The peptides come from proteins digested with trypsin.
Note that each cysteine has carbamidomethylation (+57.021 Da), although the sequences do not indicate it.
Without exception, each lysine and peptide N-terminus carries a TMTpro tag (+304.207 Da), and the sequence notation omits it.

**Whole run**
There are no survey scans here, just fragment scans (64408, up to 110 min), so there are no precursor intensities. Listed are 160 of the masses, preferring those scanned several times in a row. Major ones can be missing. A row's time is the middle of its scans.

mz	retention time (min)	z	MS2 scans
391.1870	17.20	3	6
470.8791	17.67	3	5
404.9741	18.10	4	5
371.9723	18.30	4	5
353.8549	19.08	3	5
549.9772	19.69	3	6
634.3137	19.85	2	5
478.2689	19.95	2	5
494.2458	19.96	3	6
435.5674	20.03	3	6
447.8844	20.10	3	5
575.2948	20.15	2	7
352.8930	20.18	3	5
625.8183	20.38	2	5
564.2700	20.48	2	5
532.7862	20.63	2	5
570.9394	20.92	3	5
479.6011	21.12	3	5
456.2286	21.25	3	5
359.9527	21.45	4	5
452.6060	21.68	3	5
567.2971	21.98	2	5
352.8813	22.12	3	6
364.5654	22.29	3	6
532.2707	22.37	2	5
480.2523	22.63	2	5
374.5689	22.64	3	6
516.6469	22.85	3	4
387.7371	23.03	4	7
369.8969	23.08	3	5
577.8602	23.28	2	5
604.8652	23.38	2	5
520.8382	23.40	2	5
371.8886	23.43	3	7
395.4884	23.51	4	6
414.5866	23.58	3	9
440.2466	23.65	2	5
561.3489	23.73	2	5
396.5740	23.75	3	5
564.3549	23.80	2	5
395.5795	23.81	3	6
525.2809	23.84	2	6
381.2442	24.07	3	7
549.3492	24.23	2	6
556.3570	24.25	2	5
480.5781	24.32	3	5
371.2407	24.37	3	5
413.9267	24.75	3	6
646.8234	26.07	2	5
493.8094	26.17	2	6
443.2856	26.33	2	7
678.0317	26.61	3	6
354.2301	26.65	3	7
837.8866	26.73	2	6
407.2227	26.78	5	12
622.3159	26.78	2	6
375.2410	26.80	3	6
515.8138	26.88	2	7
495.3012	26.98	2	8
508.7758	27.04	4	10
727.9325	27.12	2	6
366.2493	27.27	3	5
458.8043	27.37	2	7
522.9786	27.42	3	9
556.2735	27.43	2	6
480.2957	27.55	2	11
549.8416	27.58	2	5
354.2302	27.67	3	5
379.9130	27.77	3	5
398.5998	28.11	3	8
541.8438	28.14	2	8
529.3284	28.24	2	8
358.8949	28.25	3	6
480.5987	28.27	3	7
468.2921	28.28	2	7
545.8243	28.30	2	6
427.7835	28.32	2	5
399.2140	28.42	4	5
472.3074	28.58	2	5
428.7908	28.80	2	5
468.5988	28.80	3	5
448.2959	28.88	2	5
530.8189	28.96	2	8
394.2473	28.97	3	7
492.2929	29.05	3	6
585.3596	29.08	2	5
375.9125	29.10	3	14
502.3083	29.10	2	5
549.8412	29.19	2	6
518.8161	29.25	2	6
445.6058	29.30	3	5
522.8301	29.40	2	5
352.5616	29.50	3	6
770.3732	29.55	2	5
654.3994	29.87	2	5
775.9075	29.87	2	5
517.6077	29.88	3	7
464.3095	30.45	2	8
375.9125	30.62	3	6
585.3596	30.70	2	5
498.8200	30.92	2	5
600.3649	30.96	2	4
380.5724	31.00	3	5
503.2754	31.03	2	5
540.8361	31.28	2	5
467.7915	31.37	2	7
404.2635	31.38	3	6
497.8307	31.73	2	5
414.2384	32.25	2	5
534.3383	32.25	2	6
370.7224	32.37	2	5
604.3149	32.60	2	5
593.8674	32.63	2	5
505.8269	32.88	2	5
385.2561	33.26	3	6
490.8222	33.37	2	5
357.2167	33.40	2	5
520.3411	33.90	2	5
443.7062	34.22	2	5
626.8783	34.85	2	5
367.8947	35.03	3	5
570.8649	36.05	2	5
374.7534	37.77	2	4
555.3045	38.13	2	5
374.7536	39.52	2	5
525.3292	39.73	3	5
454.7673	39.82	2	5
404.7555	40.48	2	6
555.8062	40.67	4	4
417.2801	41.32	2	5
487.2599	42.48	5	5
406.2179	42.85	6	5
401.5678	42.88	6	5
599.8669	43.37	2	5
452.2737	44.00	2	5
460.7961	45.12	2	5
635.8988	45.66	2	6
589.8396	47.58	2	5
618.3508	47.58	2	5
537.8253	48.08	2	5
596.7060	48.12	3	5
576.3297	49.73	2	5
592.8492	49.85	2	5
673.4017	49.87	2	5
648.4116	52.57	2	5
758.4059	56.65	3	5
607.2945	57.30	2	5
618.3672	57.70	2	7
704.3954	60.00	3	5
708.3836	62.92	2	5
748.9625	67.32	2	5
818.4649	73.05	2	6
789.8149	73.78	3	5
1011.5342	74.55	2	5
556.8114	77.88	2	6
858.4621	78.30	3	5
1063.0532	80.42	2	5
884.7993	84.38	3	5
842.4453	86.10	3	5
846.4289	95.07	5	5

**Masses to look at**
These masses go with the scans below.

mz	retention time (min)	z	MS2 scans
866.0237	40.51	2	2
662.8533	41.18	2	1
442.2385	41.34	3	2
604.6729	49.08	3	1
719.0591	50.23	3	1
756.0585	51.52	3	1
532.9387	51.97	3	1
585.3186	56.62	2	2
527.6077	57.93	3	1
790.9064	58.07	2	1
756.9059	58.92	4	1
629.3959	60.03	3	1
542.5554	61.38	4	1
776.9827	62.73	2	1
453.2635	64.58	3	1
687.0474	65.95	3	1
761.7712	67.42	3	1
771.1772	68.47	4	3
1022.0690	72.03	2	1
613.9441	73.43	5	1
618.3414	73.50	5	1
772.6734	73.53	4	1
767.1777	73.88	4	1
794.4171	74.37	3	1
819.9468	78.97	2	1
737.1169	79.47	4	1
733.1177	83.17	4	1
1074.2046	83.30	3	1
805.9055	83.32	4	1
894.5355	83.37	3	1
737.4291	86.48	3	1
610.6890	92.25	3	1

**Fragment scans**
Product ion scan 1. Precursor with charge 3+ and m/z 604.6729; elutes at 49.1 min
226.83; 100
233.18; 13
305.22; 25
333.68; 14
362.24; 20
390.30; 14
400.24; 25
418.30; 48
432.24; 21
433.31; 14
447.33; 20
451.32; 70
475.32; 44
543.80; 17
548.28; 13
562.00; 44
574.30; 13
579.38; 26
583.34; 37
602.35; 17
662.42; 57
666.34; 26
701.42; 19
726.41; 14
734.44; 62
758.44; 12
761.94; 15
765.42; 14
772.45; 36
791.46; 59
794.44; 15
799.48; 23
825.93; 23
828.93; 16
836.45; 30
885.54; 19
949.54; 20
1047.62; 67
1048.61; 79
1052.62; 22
Candidate: M(ox)VDVALHM(ox)QK
Certainty: 99%
Marked peaks:
- y1 +K, 451.32
- y2 +Q, 579.38
- y3 +M(ox), 726.41
- y4²⁺ +H, 432.24
- b3 +M(ox)VD, 666.34
- b4 +V, 765.42
- b5 +A, 836.45
- b6 +L, 949.54
- b7²⁺ +H, 543.80
- y1-H2O, 433.31
- y3-CH4SO, 662.42
- y4-CH4SO, 799.48
- y4-CH4SO²⁺, 400.24
- b3-CH4SO, 602.35
- b4-CH4SO, 701.42
- b5-CH4SO, 772.45
- b6-CH4SO, 885.54
- prec-CH4SO³⁺, 583.34
- tag ion, 305.22

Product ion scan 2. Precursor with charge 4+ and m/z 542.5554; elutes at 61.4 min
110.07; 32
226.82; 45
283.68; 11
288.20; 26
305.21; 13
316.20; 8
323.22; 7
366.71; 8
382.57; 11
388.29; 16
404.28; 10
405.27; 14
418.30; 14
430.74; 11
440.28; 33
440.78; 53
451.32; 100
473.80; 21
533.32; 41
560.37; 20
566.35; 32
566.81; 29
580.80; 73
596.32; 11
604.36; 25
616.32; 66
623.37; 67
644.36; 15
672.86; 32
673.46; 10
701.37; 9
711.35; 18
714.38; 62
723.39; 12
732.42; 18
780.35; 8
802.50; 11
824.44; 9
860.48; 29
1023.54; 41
Candidate: LDAQQYHALTVGDK
Certainty: 99%
Marked peaks:
- y1 +K, 451.32
- y2 +D, 566.35
- y2²⁺, 283.68
- y3 +G, 623.37
- b1 +L, 418.30
- b2 +D, 533.32
- b3 +A, 604.36
- b4 +Q, 732.42
- b5 +Q, 860.48
- b6 +Y, 1023.54
- b7²⁺ +H, 580.80
- b8²⁺ +A, 616.32
- b9²⁺ +L, 672.86
- b10²⁺ +T, 723.39
- b10-H2O²⁺, 714.38
- immonium H, 110.07
- tag ion, 305.21

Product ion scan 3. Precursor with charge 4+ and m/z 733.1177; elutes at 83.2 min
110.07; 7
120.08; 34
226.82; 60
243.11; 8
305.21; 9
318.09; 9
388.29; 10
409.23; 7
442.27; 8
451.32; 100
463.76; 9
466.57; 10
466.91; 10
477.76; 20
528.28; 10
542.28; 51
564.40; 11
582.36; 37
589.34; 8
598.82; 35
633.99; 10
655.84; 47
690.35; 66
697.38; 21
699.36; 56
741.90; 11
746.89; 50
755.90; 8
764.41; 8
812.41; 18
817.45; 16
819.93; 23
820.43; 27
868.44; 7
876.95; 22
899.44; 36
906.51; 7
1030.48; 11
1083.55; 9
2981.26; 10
Candidate: HFIDHEINSIQNFMSDDMK
Certainty: 99%
Marked peaks:
- y1 +K, 451.32
- y2 +M, 582.36
- y3 +D, 697.38
- y4 +D, 812.41
- y5 +S, 899.44
- y6 +M, 1030.48
- b1 +H, 442.27
- b2 +F, 589.34
- b4 +ID, 817.45
- b4²⁺, 409.23
- b5²⁺ +H, 477.76
- b6 +E, 1083.55
- b6²⁺, 542.28
- b7²⁺ +I, 598.82
- b8²⁺ +N, 655.84
- b9²⁺ +S, 699.36
- b9³⁺, 466.57
- b10²⁺ +I, 755.90
- b11²⁺ +Q, 819.93
- b12²⁺ +N, 876.95
- b13³⁺ +F, 633.99
- b9-H2O²⁺, 690.35
- b10-H2O²⁺, 746.89
- b12-NH3²⁺, 868.44
- int. QN, 243.11
- int. SDD, 318.09
- immonium H, 110.07
- immonium F, 120.08
- tag ion, 305.21
- b9³⁺ iso1, 466.91
- b11²⁺ iso1, 820.43

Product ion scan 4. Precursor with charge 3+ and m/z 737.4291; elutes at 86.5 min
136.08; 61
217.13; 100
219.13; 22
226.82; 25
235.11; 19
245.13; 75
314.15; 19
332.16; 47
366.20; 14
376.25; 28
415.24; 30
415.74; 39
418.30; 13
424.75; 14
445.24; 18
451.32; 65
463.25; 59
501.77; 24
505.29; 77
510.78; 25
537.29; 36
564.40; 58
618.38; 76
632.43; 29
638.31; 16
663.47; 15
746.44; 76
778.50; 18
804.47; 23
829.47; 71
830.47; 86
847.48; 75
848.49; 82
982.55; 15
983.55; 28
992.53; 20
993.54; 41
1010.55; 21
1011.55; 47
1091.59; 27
Candidate: none found
A peptide near this m/z would explain some peaks: AELQTYPFSI/2 at m/z 736.90, with y2 219.13, y3 366.20, y4 463.25, b2 505.29, b3 618.38, b4 746.44, b5 847.48, b6 1010.55

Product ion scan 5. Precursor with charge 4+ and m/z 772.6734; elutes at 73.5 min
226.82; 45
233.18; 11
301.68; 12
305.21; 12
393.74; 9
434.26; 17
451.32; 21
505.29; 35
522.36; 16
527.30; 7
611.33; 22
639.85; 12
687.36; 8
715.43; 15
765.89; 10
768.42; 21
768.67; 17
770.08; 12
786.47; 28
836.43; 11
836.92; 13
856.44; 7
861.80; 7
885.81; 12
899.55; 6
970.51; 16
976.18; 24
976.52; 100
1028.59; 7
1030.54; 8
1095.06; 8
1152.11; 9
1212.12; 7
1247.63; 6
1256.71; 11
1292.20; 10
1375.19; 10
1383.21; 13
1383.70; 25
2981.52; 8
Candidate: EAPLAIELDHDKVMNMQAK and a sodium ion in place of a proton (+21.982 Da), position not fixed by the fragments
Certainty: 90%
Marked peaks:
- y1 +K, 451.32
- y2 +A, 522.36
- y10³⁺, 611.33
- y12²⁺ +LD, 1030.54
- y12³⁺, 687.36
- y13²⁺ +E, 1095.06
- y17²⁺, 1292.20
- y17³⁺, 861.80
- b1 +E, 434.26
- b2 +A, 505.29
- b4 +PL, 715.43
- b5 +A, 786.47
- b6 +I, 899.55
- b7 +E, 1028.59
- b9 +LD, 1256.71
- b11²⁺ +HD(na), 765.89
- prec-NH3⁴⁺, 768.42
- tag ion, 305.21
- prec-NH3⁴⁺ iso1, 768.67

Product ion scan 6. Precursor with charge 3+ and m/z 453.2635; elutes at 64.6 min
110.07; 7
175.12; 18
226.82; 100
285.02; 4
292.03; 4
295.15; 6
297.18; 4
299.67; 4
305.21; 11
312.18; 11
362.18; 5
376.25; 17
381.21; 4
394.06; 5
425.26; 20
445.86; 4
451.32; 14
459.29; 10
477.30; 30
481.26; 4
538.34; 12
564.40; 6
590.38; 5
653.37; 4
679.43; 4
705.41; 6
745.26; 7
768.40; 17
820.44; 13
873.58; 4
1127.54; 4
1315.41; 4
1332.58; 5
Candidate: ATLDDILHR
Certainty: 99%
Marked peaks:
- y1 +R, 175.12
- y2 +H, 312.18
- y3 +L, 425.26
- y4 +I, 538.34
- y5 +D, 653.37
- y6 +D, 768.40
- b1 +A, 376.25
- b2 +T, 477.30
- b3 +L, 590.38
- b4 +D, 705.41
- b5 +D, 820.44
- y2-NH3, 295.15
- b2-H2O, 459.29
- immonium H, 110.07
- tag ion, 305.21

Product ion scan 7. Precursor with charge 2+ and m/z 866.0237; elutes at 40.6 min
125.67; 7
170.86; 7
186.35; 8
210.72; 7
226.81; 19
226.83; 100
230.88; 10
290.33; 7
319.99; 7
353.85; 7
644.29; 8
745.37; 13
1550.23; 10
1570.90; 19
Candidate: unidentified

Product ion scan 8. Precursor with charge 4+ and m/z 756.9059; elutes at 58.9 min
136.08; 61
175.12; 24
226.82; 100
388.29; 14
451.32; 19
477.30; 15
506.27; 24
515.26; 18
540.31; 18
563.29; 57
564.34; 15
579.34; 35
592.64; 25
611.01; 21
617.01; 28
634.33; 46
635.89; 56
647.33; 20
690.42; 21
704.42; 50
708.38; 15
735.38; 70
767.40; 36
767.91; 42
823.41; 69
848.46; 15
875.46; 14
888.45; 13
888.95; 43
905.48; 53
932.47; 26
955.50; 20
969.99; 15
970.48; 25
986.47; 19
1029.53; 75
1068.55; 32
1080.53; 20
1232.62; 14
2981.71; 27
Candidate: KYQELHPNTEFPGTATIQADR
Certainty: 90%
Marked peaks:
- y1 +R, 175.12
- y8, 875.46
- y9 +G, 932.47
- y10 +P, 1029.53
- y10²⁺, 515.26
- b4²⁺, 579.34
- b5²⁺ +L, 635.89
- b6²⁺ +H, 704.42
- b8³⁺ +PN, 540.31
- b10³⁺ +TE, 617.01
- y10-H2O²⁺, 506.27
- immonium Y, 136.08

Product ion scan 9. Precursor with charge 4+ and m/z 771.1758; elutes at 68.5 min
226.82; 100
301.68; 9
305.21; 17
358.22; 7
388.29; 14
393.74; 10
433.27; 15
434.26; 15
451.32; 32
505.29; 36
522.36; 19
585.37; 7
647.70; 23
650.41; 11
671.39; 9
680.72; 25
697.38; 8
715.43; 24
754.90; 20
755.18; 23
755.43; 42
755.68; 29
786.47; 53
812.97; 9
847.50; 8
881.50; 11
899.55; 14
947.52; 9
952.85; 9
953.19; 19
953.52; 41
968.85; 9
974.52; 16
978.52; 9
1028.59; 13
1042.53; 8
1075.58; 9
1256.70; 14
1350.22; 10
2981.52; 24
Relative to scan 5, the neutral mass is about 5.99 Da lighter. The peaks in common include that scan's b2, b4, b5, b6, b7, b9, y1 and y2.
Candidate: EAPLAIELDHDKVMNM(ox)QAK
Certainty: 70%
Other possibilities: EAPLAIELDHDKVM(ox)NMQAK (prob. 30%)
Marked peaks (first sequence):
- y1 +K, 451.32
- y2 +A, 522.36
- y3 +Q, 650.41
- y6 +MNM(ox), 1042.53
- b1 +E, 434.26
- b2 +A, 505.29
- b4 +PL, 715.43
- b5 +A, 786.47
- b6 +I, 899.55
- b7 +E, 1028.59
- b9 +LD, 1256.70
- b10²⁺ +H, 697.38
- b11²⁺ +D, 754.90
- b12³⁺ +K, 647.70
- b13³⁺ +V, 680.72
- y5-CH4SO, 847.50
- prec-CH4SO⁴⁺, 755.18
- tag ion, 305.21
- prec-CH4SO⁴⁺ iso1, 755.43
- prec-CH4SO⁴⁺ iso2, 755.68

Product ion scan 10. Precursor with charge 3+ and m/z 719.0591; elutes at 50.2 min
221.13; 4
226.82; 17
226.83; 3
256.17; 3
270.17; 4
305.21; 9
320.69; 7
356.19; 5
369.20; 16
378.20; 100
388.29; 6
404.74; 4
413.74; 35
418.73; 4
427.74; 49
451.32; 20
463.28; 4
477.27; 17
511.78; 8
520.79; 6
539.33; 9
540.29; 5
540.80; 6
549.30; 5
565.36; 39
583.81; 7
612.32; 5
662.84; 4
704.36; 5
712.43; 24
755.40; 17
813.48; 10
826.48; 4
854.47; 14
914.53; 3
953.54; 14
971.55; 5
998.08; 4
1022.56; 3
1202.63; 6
Candidate: PHTDVVSGSGTTFNK
Certainty: 99%
Marked peaks:
- y1 +K, 451.32
- y2 +N, 565.36
- y3 +F, 712.43
- y4 +T, 813.48
- y5 +T, 914.53
- y6 +G, 971.55
- y9 +SGS, 1202.63
- b2 +PH, 539.33
- b2²⁺, 270.17
- b3²⁺ +T, 320.69
- b4 +D, 755.40
- b4²⁺, 378.20
- b5 +V, 854.47
- b5²⁺, 427.74
- b6 +V, 953.54
- b6²⁺, 477.27
- b7²⁺ +S, 520.79
- b8²⁺ +G, 549.30
- b4-H2O²⁺, 369.20
- b5-H2O²⁺, 418.73
- b7-H2O, 1022.56
- b7-H2O²⁺, 511.78
- b8-H2O²⁺, 540.29
- b9-H2O²⁺, 583.81
- b10-H2O²⁺, 612.32
- b11-H2O²⁺, 662.84
- a5, 826.48
- tag ion, 305.21
- b8-H2O²⁺ iso1, 540.80

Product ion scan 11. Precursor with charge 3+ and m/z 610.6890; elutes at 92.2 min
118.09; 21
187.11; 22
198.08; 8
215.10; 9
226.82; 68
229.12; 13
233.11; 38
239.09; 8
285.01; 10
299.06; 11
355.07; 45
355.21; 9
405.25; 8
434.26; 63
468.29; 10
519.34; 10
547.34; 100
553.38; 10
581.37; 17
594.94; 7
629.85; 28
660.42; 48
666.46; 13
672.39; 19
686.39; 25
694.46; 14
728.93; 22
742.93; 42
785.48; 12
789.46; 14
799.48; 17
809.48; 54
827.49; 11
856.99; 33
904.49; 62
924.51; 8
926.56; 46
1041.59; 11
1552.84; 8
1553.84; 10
Candidate: ELLEDPTRLLLDV
Certainty: 99%
Marked peaks:
- y1 +V, 118.09
- y2 +D, 233.11
- y8, 926.56
- y9 +D, 1041.59
- b1 +E, 434.26
- b2 +L, 547.34
- b3 +L, 660.42
- b4 +E, 789.46
- b5 +D, 904.49
- b8²⁺ +PTR, 629.85
- b9²⁺ +L, 686.39
- b10²⁺ +L, 742.93
- b11²⁺ +L, 799.48
- b12²⁺ +D, 856.99
- y2-H2O, 215.10
- a2, 519.34
- int. LD, 229.12
- int. PTR, 355.21
- int. PTRL, 468.29
- int. PTRLL, 581.37
- int. PTRLLL, 694.46

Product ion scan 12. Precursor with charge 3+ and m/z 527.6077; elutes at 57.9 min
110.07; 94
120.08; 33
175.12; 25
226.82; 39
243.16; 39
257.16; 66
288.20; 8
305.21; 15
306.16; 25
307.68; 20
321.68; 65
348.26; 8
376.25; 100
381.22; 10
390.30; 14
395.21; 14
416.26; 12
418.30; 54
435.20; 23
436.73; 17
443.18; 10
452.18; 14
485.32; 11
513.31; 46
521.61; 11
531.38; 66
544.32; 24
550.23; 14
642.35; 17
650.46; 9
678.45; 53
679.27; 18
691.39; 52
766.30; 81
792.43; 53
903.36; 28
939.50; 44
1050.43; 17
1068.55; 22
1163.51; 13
Candidate: IIFHSEDEMR
Certainty: 99%
Marked peaks:
- y1 +R, 175.12
- y2 +M, 306.16
- y3 +E, 435.20
- y4 +D, 550.23
- y5 +E, 679.27
- y6 +S, 766.30
- y7 +H, 903.36
- y7²⁺, 452.18
- y8 +F, 1050.43
- y9 +I, 1163.51
- b1 +I, 418.30
- b2 +I, 531.38
- b3 +F, 678.45
- y7-H2O²⁺, 443.18
- a1, 390.30
- a3, 650.46
- prec-H2O³⁺, 521.61
- immonium H, 110.07
- immonium F, 120.08
- tag ion, 305.21
Likely co-fragmented peptide: AHEFTFQQLR/3 at m/z 527.62, with y2 288.20, y3 416.26, b2 513.31, y4 544.32, b3 642.35, y5 691.39, y6 792.43, y7 939.50, y8 1068.55

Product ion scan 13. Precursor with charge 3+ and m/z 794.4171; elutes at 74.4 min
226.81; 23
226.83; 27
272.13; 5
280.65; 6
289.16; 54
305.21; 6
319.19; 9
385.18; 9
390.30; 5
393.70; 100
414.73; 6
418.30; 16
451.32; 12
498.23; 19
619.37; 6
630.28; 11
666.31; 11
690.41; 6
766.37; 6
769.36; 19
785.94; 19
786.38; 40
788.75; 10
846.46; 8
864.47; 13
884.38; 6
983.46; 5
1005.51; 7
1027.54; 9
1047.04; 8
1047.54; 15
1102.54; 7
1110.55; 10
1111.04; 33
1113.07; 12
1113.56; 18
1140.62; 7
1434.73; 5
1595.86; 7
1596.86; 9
Candidate: ISNASSYIQLVDPERDNR
Certainty: 99%
Marked peaks:
- y2 +NR, 289.16
- y4²⁺ +RD, 280.65
- y6 +PE, 786.38
- y6²⁺, 393.70
- y9 +LVD, 1113.56
- b1 +I, 418.30
- b3 +SN, 619.37
- b4 +A, 690.41
- b6 +SS, 864.47
- b7 +Y, 1027.54
- b8 +I, 1140.62
- b12, 1595.86
- b16²⁺, 1047.04
- y2-NH3, 272.13
- y6-NH3, 769.36
- y6-NH3²⁺, 385.18
- y7-NH3, 884.38
- y8-NH3, 983.46
- b6-H2O, 846.46
- a1, 390.30
- prec-NH3³⁺, 788.75
- int. DPER, 498.23
- tag ion, 305.21
- b16²⁺ iso1, 1047.54
- b12 iso1, 1596.86

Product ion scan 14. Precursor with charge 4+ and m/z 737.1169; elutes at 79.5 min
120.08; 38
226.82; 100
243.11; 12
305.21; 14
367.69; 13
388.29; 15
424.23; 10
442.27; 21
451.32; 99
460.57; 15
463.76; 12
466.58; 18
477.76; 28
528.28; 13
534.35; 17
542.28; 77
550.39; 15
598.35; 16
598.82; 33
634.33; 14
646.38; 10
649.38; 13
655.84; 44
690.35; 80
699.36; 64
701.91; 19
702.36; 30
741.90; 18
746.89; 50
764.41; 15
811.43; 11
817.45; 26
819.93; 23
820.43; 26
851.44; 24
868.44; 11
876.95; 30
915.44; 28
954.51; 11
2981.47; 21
Relative to scan 3, the neutral mass is about 16.00 Da heavier. Shared peaks include that scan's b6²⁺, b7²⁺, b8²⁺, b9²⁺, b9³⁺, b11²⁺, b12²⁺ and y1. Moved by the same mass: that scan's y2 to 598.35, y5 to 915.44.
Candidate: HFIDHEINSIQNFMSDDM(ox)K
Certainty: 99%
Marked peaks:
- y1 +K, 451.32
- y2 +M(ox), 598.35
- y5 +SDD, 915.44
- b1 +H, 442.27
- b4 +FID, 817.45
- b5 +H, 954.51
- b5²⁺, 477.76
- b6²⁺ +E, 542.28
- b7²⁺ +I, 598.82
- b8²⁺ +N, 655.84
- b9²⁺ +S, 699.36
- b9³⁺, 466.58
- b11²⁺ +IQ, 819.93
- b12²⁺ +N, 876.95
- y2-CH4SO, 534.35
- y3-CH4SO, 649.38
- y4-CH4SO, 764.41
- y5-CH4SO, 851.44
- b9-H2O²⁺, 690.35
- b10-H2O²⁺, 746.89
- b12-NH3²⁺, 868.44
- int. QN, 243.11
- immonium F, 120.08
- tag ion, 305.21
- b11²⁺ iso1, 820.43

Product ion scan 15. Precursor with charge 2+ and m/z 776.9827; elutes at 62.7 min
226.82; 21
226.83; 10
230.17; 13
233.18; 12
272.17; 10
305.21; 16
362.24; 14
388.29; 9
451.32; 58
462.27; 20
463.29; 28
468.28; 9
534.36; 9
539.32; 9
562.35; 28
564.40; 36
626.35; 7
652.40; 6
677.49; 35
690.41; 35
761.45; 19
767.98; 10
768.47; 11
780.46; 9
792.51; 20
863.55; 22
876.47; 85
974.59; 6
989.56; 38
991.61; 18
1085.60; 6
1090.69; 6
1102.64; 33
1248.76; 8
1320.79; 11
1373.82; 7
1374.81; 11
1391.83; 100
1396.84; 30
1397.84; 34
Candidate: GTVQADILK
Certainty: 99%
Marked peaks:
- y1 +K, 451.32
- y2 +L, 564.40
- y3 +I, 677.49
- y4 +D, 792.51
- y5 +A, 863.55
- y6 +Q, 991.61
- y7 +V, 1090.69
- b1 +G, 362.24
- b2 +T, 463.29
- b3 +V, 562.35
- b4 +Q, 690.41
- b5 +A, 761.45
- b6 +D, 876.47
- b7 +I, 989.56
- b8 +L, 1102.64
- y6-NH3, 974.59
- a3, 534.36
- prec-H2O²⁺, 767.98
- prec-NH3²⁺, 768.47
- tag ion, 305.21

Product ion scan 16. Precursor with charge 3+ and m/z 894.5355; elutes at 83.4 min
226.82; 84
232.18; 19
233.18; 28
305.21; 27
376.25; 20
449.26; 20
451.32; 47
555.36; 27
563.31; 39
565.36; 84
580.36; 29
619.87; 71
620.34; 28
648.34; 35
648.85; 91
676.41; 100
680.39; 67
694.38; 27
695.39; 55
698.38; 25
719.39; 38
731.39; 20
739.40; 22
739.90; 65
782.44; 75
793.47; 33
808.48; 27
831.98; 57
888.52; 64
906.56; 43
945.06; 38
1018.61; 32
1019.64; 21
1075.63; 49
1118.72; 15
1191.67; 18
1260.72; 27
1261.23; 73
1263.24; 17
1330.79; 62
Candidate: AIDDSKIPDVILIDGGK
Certainty: 99%
Marked peaks:
- y1 +K, 451.32
- y3 +GG, 565.36
- y4 +D, 680.39
- y5 +I, 793.47
- y6 +L, 906.56
- y7 +I, 1019.64
- y8 +V, 1118.72
- y10 +PD, 1330.79
- b1 +A, 376.25
- b4 +IDD, 719.39
- b6²⁺ +SK, 619.87
- b7²⁺ +I, 676.41
- b9²⁺ +PD, 782.44
- b10²⁺ +V, 831.98
- b11²⁺ +I, 888.52
- b12²⁺ +L, 945.06
- tag ion, 305.21
Likely co-fragmented peptide: LHIGDGLDNGVTIGPLIDEK/3 at m/z 895.51, with b2 555.36, y2 580.36, y3 695.39, y4 808.48, y6 1018.61, y7 1075.63

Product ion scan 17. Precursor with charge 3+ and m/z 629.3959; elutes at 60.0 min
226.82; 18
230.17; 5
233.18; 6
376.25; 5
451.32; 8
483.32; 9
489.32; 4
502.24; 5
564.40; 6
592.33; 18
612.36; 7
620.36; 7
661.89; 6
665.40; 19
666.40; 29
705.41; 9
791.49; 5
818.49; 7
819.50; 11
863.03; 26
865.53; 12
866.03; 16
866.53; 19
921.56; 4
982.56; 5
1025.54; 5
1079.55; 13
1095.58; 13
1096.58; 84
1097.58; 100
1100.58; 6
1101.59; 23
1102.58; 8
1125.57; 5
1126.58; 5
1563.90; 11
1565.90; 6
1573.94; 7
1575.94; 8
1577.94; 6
Candidate: LKDEEVIK
Certainty: 60%
Other possibilities: LKDEEVLK (prob. 30%)
Marked peaks (first sequence):
- y1 +K, 451.32
- y2 +I, 564.40
- y5 +EEV, 921.56
- b3²⁺ +LKD, 483.32
- b5²⁺ +EE, 612.36
- b6²⁺ +V, 661.89

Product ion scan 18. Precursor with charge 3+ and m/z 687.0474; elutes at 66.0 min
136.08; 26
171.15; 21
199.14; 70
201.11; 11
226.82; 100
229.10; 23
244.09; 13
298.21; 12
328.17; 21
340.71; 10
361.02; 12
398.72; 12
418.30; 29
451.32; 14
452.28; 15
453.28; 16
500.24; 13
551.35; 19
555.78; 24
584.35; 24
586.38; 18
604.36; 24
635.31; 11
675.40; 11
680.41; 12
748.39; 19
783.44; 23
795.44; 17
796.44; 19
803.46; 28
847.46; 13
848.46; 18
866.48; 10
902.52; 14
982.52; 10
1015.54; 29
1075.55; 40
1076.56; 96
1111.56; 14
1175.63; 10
Candidate: GLEAQVQM(ox)VAQPGAALR
Certainty: 90%
Marked peaks:
- y6, 584.35
- y8 +AQ, 783.44
- b3 +GLE, 604.36
- b4 +A, 675.40
- b5 +Q, 803.46
- b6 +V, 902.52

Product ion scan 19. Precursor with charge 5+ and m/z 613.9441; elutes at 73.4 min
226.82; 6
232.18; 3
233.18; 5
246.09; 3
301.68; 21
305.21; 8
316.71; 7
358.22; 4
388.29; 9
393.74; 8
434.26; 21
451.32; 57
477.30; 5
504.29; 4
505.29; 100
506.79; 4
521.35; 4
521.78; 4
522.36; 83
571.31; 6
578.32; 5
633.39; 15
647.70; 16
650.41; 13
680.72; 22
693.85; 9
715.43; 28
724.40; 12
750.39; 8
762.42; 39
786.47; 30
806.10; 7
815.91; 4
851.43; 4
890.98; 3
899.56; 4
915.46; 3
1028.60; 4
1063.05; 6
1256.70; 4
Compared with scan 5, this peptide measures about 21.98 Da lighter. The peaks in common include that scan's b1, b2, b4, b5, b7, b9, y1 and y2.
Candidate: EAPLAIELDHDKVMNMQAK
Certainty: 99%
Marked peaks:
- y1 +K, 451.32
- y2 +A, 522.36
- y3 +Q, 650.41
- b1 +E, 434.26
- b2 +A, 505.29
- b4 +PL, 715.43
- b5 +A, 786.47
- b7 +IE, 1028.60
- b9 +LD, 1256.70
- b12³⁺ +HDK, 647.70
- b13³⁺ +V, 680.72
- b14³⁺ +M, 724.40
- b15³⁺ +N, 762.42
- b16³⁺ +M, 806.10
- y3-NH3, 633.39
- a2, 477.30
- int. MN, 246.09
- tag ion, 305.21

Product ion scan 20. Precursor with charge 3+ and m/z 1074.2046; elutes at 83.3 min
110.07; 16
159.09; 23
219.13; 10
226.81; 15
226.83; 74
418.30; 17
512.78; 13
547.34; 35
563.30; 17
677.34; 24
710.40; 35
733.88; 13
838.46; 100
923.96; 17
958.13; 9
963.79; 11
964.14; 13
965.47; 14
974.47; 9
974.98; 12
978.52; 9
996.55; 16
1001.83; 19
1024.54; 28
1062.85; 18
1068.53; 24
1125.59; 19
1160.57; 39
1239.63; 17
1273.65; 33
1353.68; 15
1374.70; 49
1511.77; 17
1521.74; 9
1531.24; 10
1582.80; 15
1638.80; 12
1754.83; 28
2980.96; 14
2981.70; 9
Candidate: LEYQWTNNIGDAHTIGTRPDNGMLSL
Certainty: 99%
Marked peaks:
- y2 +SL, 219.13
- y11, 1160.57
- y12 +I, 1273.65
- y13 +T, 1374.70
- y14 +H, 1511.77
- y15 +A, 1582.80
- y17 +GD, 1754.83
- b1 +L, 418.30
- b2 +E, 547.34
- b3 +Y, 710.40
- b4 +Q, 838.46
- b5 +W, 1024.54
- b6 +T, 1125.59
- b7 +N, 1239.63
- b8 +N, 1353.68
- b11 +IGD, 1638.80
- b13²⁺ +AH, 923.96
- b14-H2O²⁺, 965.47
- a5, 996.55
- prec-NH3³⁺, 1068.53
- immonium H, 110.07
- immonium W, 159.09

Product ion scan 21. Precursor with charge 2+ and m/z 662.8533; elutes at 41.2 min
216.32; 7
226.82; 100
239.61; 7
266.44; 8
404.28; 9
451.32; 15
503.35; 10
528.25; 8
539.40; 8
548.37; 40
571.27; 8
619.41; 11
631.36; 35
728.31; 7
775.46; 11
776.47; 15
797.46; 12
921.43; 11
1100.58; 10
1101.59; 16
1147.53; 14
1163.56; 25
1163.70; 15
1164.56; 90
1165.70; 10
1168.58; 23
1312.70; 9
Candidate: VVYMHSER
Certainty: 90%
Marked peaks:
- y4, 528.25
- y7 +VYM, 921.43
- b1 +V, 404.28
- b2 +V, 503.35
- b4 +YM, 797.46

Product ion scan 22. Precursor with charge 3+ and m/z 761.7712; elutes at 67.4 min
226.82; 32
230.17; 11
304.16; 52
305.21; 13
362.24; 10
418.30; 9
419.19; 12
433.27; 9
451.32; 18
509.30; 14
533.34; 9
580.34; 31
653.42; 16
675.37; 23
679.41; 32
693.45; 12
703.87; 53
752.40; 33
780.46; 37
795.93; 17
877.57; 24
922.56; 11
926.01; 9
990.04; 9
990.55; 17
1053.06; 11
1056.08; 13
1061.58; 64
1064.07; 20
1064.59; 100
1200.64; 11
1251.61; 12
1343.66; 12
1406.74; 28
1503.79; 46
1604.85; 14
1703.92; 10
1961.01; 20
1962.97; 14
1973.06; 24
Candidate: QGANPYRVTDALIEK
Certainty: 90%
Marked peaks:
- y1 +K, 451.32
- y3 +IE, 693.45
- y5 +AL, 877.57
- y14²⁺, 926.01
- b1 +Q, 433.27
- b4 +GAN, 675.37
- b10, 1406.74
- b10²⁺, 703.87
- b12²⁺ +AL, 795.93
- tag ion, 305.21
Likely co-fragmented peptide: GFAVTPPELTKDDER/3 at m/z 761.75, with y2 304.16, y3 419.19, b2 509.30, b3 580.34, b4 679.41, b5 780.46, y10 1503.79, y11 1604.85, y12 1703.92

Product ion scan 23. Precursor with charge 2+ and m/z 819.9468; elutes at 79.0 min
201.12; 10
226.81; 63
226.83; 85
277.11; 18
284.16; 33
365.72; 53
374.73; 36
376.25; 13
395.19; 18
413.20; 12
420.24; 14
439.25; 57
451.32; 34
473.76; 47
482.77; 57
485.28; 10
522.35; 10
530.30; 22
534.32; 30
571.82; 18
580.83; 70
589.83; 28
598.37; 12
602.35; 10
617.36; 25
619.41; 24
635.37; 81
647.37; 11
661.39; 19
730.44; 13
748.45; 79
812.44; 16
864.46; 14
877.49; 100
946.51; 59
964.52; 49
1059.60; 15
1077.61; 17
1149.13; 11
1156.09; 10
Candidate: ASATIESLTALSGN
Certainty: 99%
Marked peaks:
- y3 +SGN, 277.11
- b1 +A, 376.25
- b3 +SA, 534.32
- b4 +T, 635.37
- b5 +I, 748.45
- b6 +E, 877.49
- b7 +S, 964.52
- b8 +L, 1077.61
- b4-H2O, 617.36
- b5-H2O, 730.44
- b7-H2O, 946.51
- b8-H2O, 1059.60

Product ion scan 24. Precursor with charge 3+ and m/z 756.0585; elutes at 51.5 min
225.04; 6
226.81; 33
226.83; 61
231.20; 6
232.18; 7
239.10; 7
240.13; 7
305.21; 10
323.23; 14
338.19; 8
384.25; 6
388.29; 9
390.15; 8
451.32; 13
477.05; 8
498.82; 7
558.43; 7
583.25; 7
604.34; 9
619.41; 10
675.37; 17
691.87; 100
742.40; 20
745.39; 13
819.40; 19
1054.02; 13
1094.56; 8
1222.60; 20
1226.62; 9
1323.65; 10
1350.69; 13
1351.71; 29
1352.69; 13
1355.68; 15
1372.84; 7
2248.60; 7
Candidate: no confident match

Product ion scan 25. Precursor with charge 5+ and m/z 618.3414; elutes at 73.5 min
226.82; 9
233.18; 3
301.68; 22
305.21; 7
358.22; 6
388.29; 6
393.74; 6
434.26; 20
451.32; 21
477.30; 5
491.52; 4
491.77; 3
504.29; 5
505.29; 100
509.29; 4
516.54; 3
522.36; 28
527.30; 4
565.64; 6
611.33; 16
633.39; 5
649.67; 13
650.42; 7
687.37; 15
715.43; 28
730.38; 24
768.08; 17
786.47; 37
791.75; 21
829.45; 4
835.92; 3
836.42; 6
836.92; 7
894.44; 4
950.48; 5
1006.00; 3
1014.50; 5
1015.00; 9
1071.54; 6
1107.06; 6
Candidate: no confident match

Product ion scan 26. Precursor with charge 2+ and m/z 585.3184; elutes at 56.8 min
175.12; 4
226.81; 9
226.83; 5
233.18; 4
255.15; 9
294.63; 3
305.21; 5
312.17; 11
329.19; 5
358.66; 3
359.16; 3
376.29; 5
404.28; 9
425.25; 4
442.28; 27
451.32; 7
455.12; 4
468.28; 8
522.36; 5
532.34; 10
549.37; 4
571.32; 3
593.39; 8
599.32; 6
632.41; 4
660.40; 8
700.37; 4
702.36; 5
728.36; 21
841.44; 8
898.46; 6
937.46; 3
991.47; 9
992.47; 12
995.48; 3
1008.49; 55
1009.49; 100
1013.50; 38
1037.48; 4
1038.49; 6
Candidate: YMELGPR
Certainty: 99%
Marked peaks:
- y1 +R, 175.12
- y3 +GP, 329.19
- y4 +L, 442.28
- y5 +E, 571.32
- y6 +M, 702.36
- b1 +Y, 468.28
- b2 +M, 599.32
- b3 +E, 728.36
- b4 +L, 841.44
- b5 +G, 898.46
- y2-NH3, 255.15
- y3-NH3, 312.17
- y4-NH3, 425.25
- a3, 700.37
- tag ion, 305.21

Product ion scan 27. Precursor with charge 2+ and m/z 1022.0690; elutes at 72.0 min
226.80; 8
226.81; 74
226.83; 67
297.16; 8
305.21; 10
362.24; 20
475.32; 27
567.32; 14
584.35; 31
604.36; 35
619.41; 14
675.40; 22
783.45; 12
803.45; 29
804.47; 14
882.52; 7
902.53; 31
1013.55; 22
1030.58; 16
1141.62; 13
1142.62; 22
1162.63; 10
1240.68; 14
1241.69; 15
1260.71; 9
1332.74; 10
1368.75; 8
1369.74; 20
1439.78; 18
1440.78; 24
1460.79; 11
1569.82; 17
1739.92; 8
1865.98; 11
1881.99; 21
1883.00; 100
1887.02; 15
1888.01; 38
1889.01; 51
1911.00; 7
Relative to scan 18, the neutral mass is about 16.00 Da lighter. Shared peaks include scan 18's b3, b4, b5, b6, y6 and y8.
Candidate: GLEAQVQMVAQPGAALR
Certainty: 99%
Marked peaks:
- y6, 584.35
- y8 +AQ, 783.45
- y9 +V, 882.52
- y10 +M, 1013.55
- y11 +Q, 1141.62
- y12 +V, 1240.68
- y13 +Q, 1368.75
- y14 +A, 1439.78
- b1 +G, 362.24
- b2 +L, 475.32
- b3 +E, 604.36
- b4 +A, 675.40
- b5 +Q, 803.45
- b6 +V, 902.53
- b7 +Q, 1030.58
- b9 +MV, 1260.71
- y6-NH3, 567.32
- int. AQP, 297.16
- tag ion, 305.21
- y12 iso1, 1241.69
- y14 iso1, 1440.78

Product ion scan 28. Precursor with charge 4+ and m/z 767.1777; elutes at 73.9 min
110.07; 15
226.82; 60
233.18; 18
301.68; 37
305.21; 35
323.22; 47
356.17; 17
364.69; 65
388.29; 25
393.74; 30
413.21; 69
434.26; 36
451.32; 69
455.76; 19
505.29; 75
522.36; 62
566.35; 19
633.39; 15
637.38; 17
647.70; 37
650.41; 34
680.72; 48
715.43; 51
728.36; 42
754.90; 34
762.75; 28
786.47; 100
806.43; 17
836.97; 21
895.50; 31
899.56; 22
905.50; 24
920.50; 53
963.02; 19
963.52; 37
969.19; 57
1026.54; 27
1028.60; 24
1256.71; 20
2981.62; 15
Same neutral mass as scan 19, at another charge and at about the same time. The peaks in common include that scan's b5, b7, b9, b12³⁺, b13³⁺, y1, y2 and y3.
Candidate: EAPLAIELDHDKVMNMQAK
Certainty: 99%
Marked peaks:
- y1 +K, 451.32
- y2 +A, 522.36
- y3 +Q, 650.41
- y5 +NM, 895.50
- y6 +M, 1026.54
- y9²⁺ +DKV, 836.97
- y10²⁺ +H, 905.50
- y11²⁺ +D, 963.02
- b1 +E, 434.26
- b2 +A, 505.29
- b4 +PL, 715.43
- b5 +A, 786.47
- b6 +I, 899.56
- b7 +E, 1028.60
- b9 +LD, 1256.71
- b11²⁺ +HD, 754.90
- b12³⁺ +K, 647.70
- b13³⁺ +V, 680.72
- y3-NH3, 633.39
- immonium H, 110.07
- tag ion, 305.21
- y11²⁺ iso1, 963.52

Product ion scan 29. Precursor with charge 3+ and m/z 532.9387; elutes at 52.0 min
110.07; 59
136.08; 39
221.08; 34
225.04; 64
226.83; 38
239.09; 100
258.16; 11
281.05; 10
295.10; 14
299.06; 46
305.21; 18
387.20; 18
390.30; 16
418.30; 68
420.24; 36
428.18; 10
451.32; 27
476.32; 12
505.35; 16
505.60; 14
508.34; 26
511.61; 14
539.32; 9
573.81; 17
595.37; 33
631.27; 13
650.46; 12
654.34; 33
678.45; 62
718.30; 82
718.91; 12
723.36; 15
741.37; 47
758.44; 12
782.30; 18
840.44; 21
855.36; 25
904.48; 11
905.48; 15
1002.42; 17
Compared with scan 12, the neutral mass is about 15.99 Da heavier. Shared peaks include scan 12's b1 and b3. Moved by the same mass: that scan's y6 to 782.30.
Candidate: IIFHSEDEM(ox)R
Certainty: 90%
Marked peaks:
- y6, 782.30
- b1 +I, 418.30
- b3 +IF, 678.45
- b7²⁺, 573.81
- y2-CH4SO, 258.16
- y3-CH4SO, 387.20
- y5-CH4SO, 631.27
- y6-CH4SO, 718.30
- y7-CH4SO, 855.36
- y8-CH4SO, 1002.42
- a1, 390.30
- a3, 650.46
- prec-CH4SO³⁺, 511.61
- immonium H, 110.07
- tag ion, 305.21

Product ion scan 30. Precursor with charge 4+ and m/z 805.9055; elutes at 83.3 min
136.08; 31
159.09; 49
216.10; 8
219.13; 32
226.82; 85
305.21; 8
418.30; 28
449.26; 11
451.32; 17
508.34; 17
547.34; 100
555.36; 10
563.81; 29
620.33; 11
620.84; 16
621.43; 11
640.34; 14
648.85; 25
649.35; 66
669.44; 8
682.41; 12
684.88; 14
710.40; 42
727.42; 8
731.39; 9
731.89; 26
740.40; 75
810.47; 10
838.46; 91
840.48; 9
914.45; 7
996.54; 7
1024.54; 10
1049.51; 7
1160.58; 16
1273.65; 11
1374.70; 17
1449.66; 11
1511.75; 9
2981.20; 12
Same neutral mass as scan 20, at another charge and at about the same time. Recurring here: scan 20's b3, b4, b5, y2, y11, y12, y13 and y14.
Candidate: LEYQWTNNIGDAHTIGTRPDNGMLSL
Certainty: 90%
Marked peaks:
- y2 +SL, 219.13
- y11, 1160.58
- y12 +I, 1273.65
- y13 +T, 1374.70
- y14 +H, 1511.75
- b1 +L, 418.30
- b2 +E, 547.34
- b3 +Y, 710.40
- b4 +Q, 838.46
- b5 +W, 1024.54
- a3, 682.41
- a4, 810.47
- int. TN, 216.10
- immonium Y, 136.08
- immonium W, 159.09
- tag ion, 305.21

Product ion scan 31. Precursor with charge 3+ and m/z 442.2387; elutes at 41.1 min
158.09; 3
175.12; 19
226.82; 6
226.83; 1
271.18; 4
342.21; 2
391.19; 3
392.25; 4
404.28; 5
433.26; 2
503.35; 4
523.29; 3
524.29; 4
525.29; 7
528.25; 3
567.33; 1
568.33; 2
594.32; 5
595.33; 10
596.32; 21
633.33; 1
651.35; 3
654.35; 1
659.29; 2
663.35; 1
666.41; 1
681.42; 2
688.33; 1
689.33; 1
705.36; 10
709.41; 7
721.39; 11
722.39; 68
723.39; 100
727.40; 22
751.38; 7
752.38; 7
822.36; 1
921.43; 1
Same neutral mass as scan 21, at another charge and at about the same time. Recurring here: that scan's b1, b2, y4 and y7.
Candidate: VVYMHSER
Certainty: 90%
Marked peaks:
- y1 +R, 175.12
- y3 +SE, 391.19
- y4 +H, 528.25
- y5 +M, 659.29
- y6 +Y, 822.36
- y7 +V, 921.43
- b1 +V, 404.28
- b2 +V, 503.35
- b3 +Y, 666.41
- y1-NH3, 158.09

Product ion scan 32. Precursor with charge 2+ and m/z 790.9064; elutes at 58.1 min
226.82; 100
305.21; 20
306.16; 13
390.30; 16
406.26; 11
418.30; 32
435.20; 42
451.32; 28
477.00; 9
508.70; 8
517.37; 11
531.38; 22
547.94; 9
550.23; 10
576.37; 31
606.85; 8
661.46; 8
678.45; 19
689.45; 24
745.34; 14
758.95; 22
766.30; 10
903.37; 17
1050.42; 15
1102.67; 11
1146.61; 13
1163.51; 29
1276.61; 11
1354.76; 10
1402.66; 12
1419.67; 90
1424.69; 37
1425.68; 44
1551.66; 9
The same neutral mass as scan 12, at another charge and at about the same time. The peaks in common include scan 12's b3, y2, y3, y4, y6, y7, y8 and y9.
Candidate: IIFHSEDEMR
Certainty: 99%
Marked peaks:
- y2 +MR, 306.16
- y3 +E, 435.20
- y4 +D, 550.23
- y6 +SE, 766.30
- y7 +H, 903.37
- y8 +F, 1050.42
- y9 +I, 1163.51
- b1 +I, 418.30
- b2 +I, 531.38
- b3 +F, 678.45
- b7, 1146.61
- a1, 390.30
- tag ion, 305.21

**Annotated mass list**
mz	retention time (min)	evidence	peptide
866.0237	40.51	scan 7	not assigned
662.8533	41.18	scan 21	VVYMHSER
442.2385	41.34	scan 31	VVYMHSER
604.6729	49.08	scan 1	M(ox)VDVALHM(ox)QK
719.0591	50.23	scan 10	PHTDVVSGSGTTFNK
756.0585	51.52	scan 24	not assigned
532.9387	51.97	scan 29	IIFHSEDEM(ox)R
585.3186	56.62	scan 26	YMELGPR
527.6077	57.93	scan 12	IIFHSEDEMR
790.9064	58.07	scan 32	IIFHSEDEMR
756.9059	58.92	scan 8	KYQELHPNTEFPGTATIQADR
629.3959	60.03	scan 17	LKDEEVIK (I or L uncertain)
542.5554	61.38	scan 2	LDAQQYHALTVGDK
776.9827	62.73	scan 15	GTVQADILK
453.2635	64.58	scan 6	ATLDDILHR
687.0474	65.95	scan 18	GLEAQVQM(ox)VAQPGAALR
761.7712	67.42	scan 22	QGANPYRVTDALIEK
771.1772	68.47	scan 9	EAPLAIELDHDKVMNM(ox)QAK (site uncertain)
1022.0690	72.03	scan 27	GLEAQVQMVAQPGAALR
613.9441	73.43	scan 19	EAPLAIELDHDKVMNMQAK
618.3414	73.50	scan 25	not assigned
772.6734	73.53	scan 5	EAPLAIELDHDKVMNMQAK with a sodium ion in place of a proton (+21.982 Da); the site is not settled
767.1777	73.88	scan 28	EAPLAIELDHDKVMNMQAK
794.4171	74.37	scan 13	ISNASSYIQLVDPERDNR
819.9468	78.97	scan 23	ASATIESLTALSGN
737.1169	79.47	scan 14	HFIDHEINSIQNFMSDDM(ox)K
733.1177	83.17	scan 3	HFIDHEINSIQNFMSDDMK
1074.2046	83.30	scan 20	LEYQWTNNIGDAHTIGTRPDNGMLSL
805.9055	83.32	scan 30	LEYQWTNNIGDAHTIGTRPDNGMLSL
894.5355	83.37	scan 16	AIDDSKIPDVILIDGGK
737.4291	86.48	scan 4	not assigned
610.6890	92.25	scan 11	ELLEDPTRLLLDV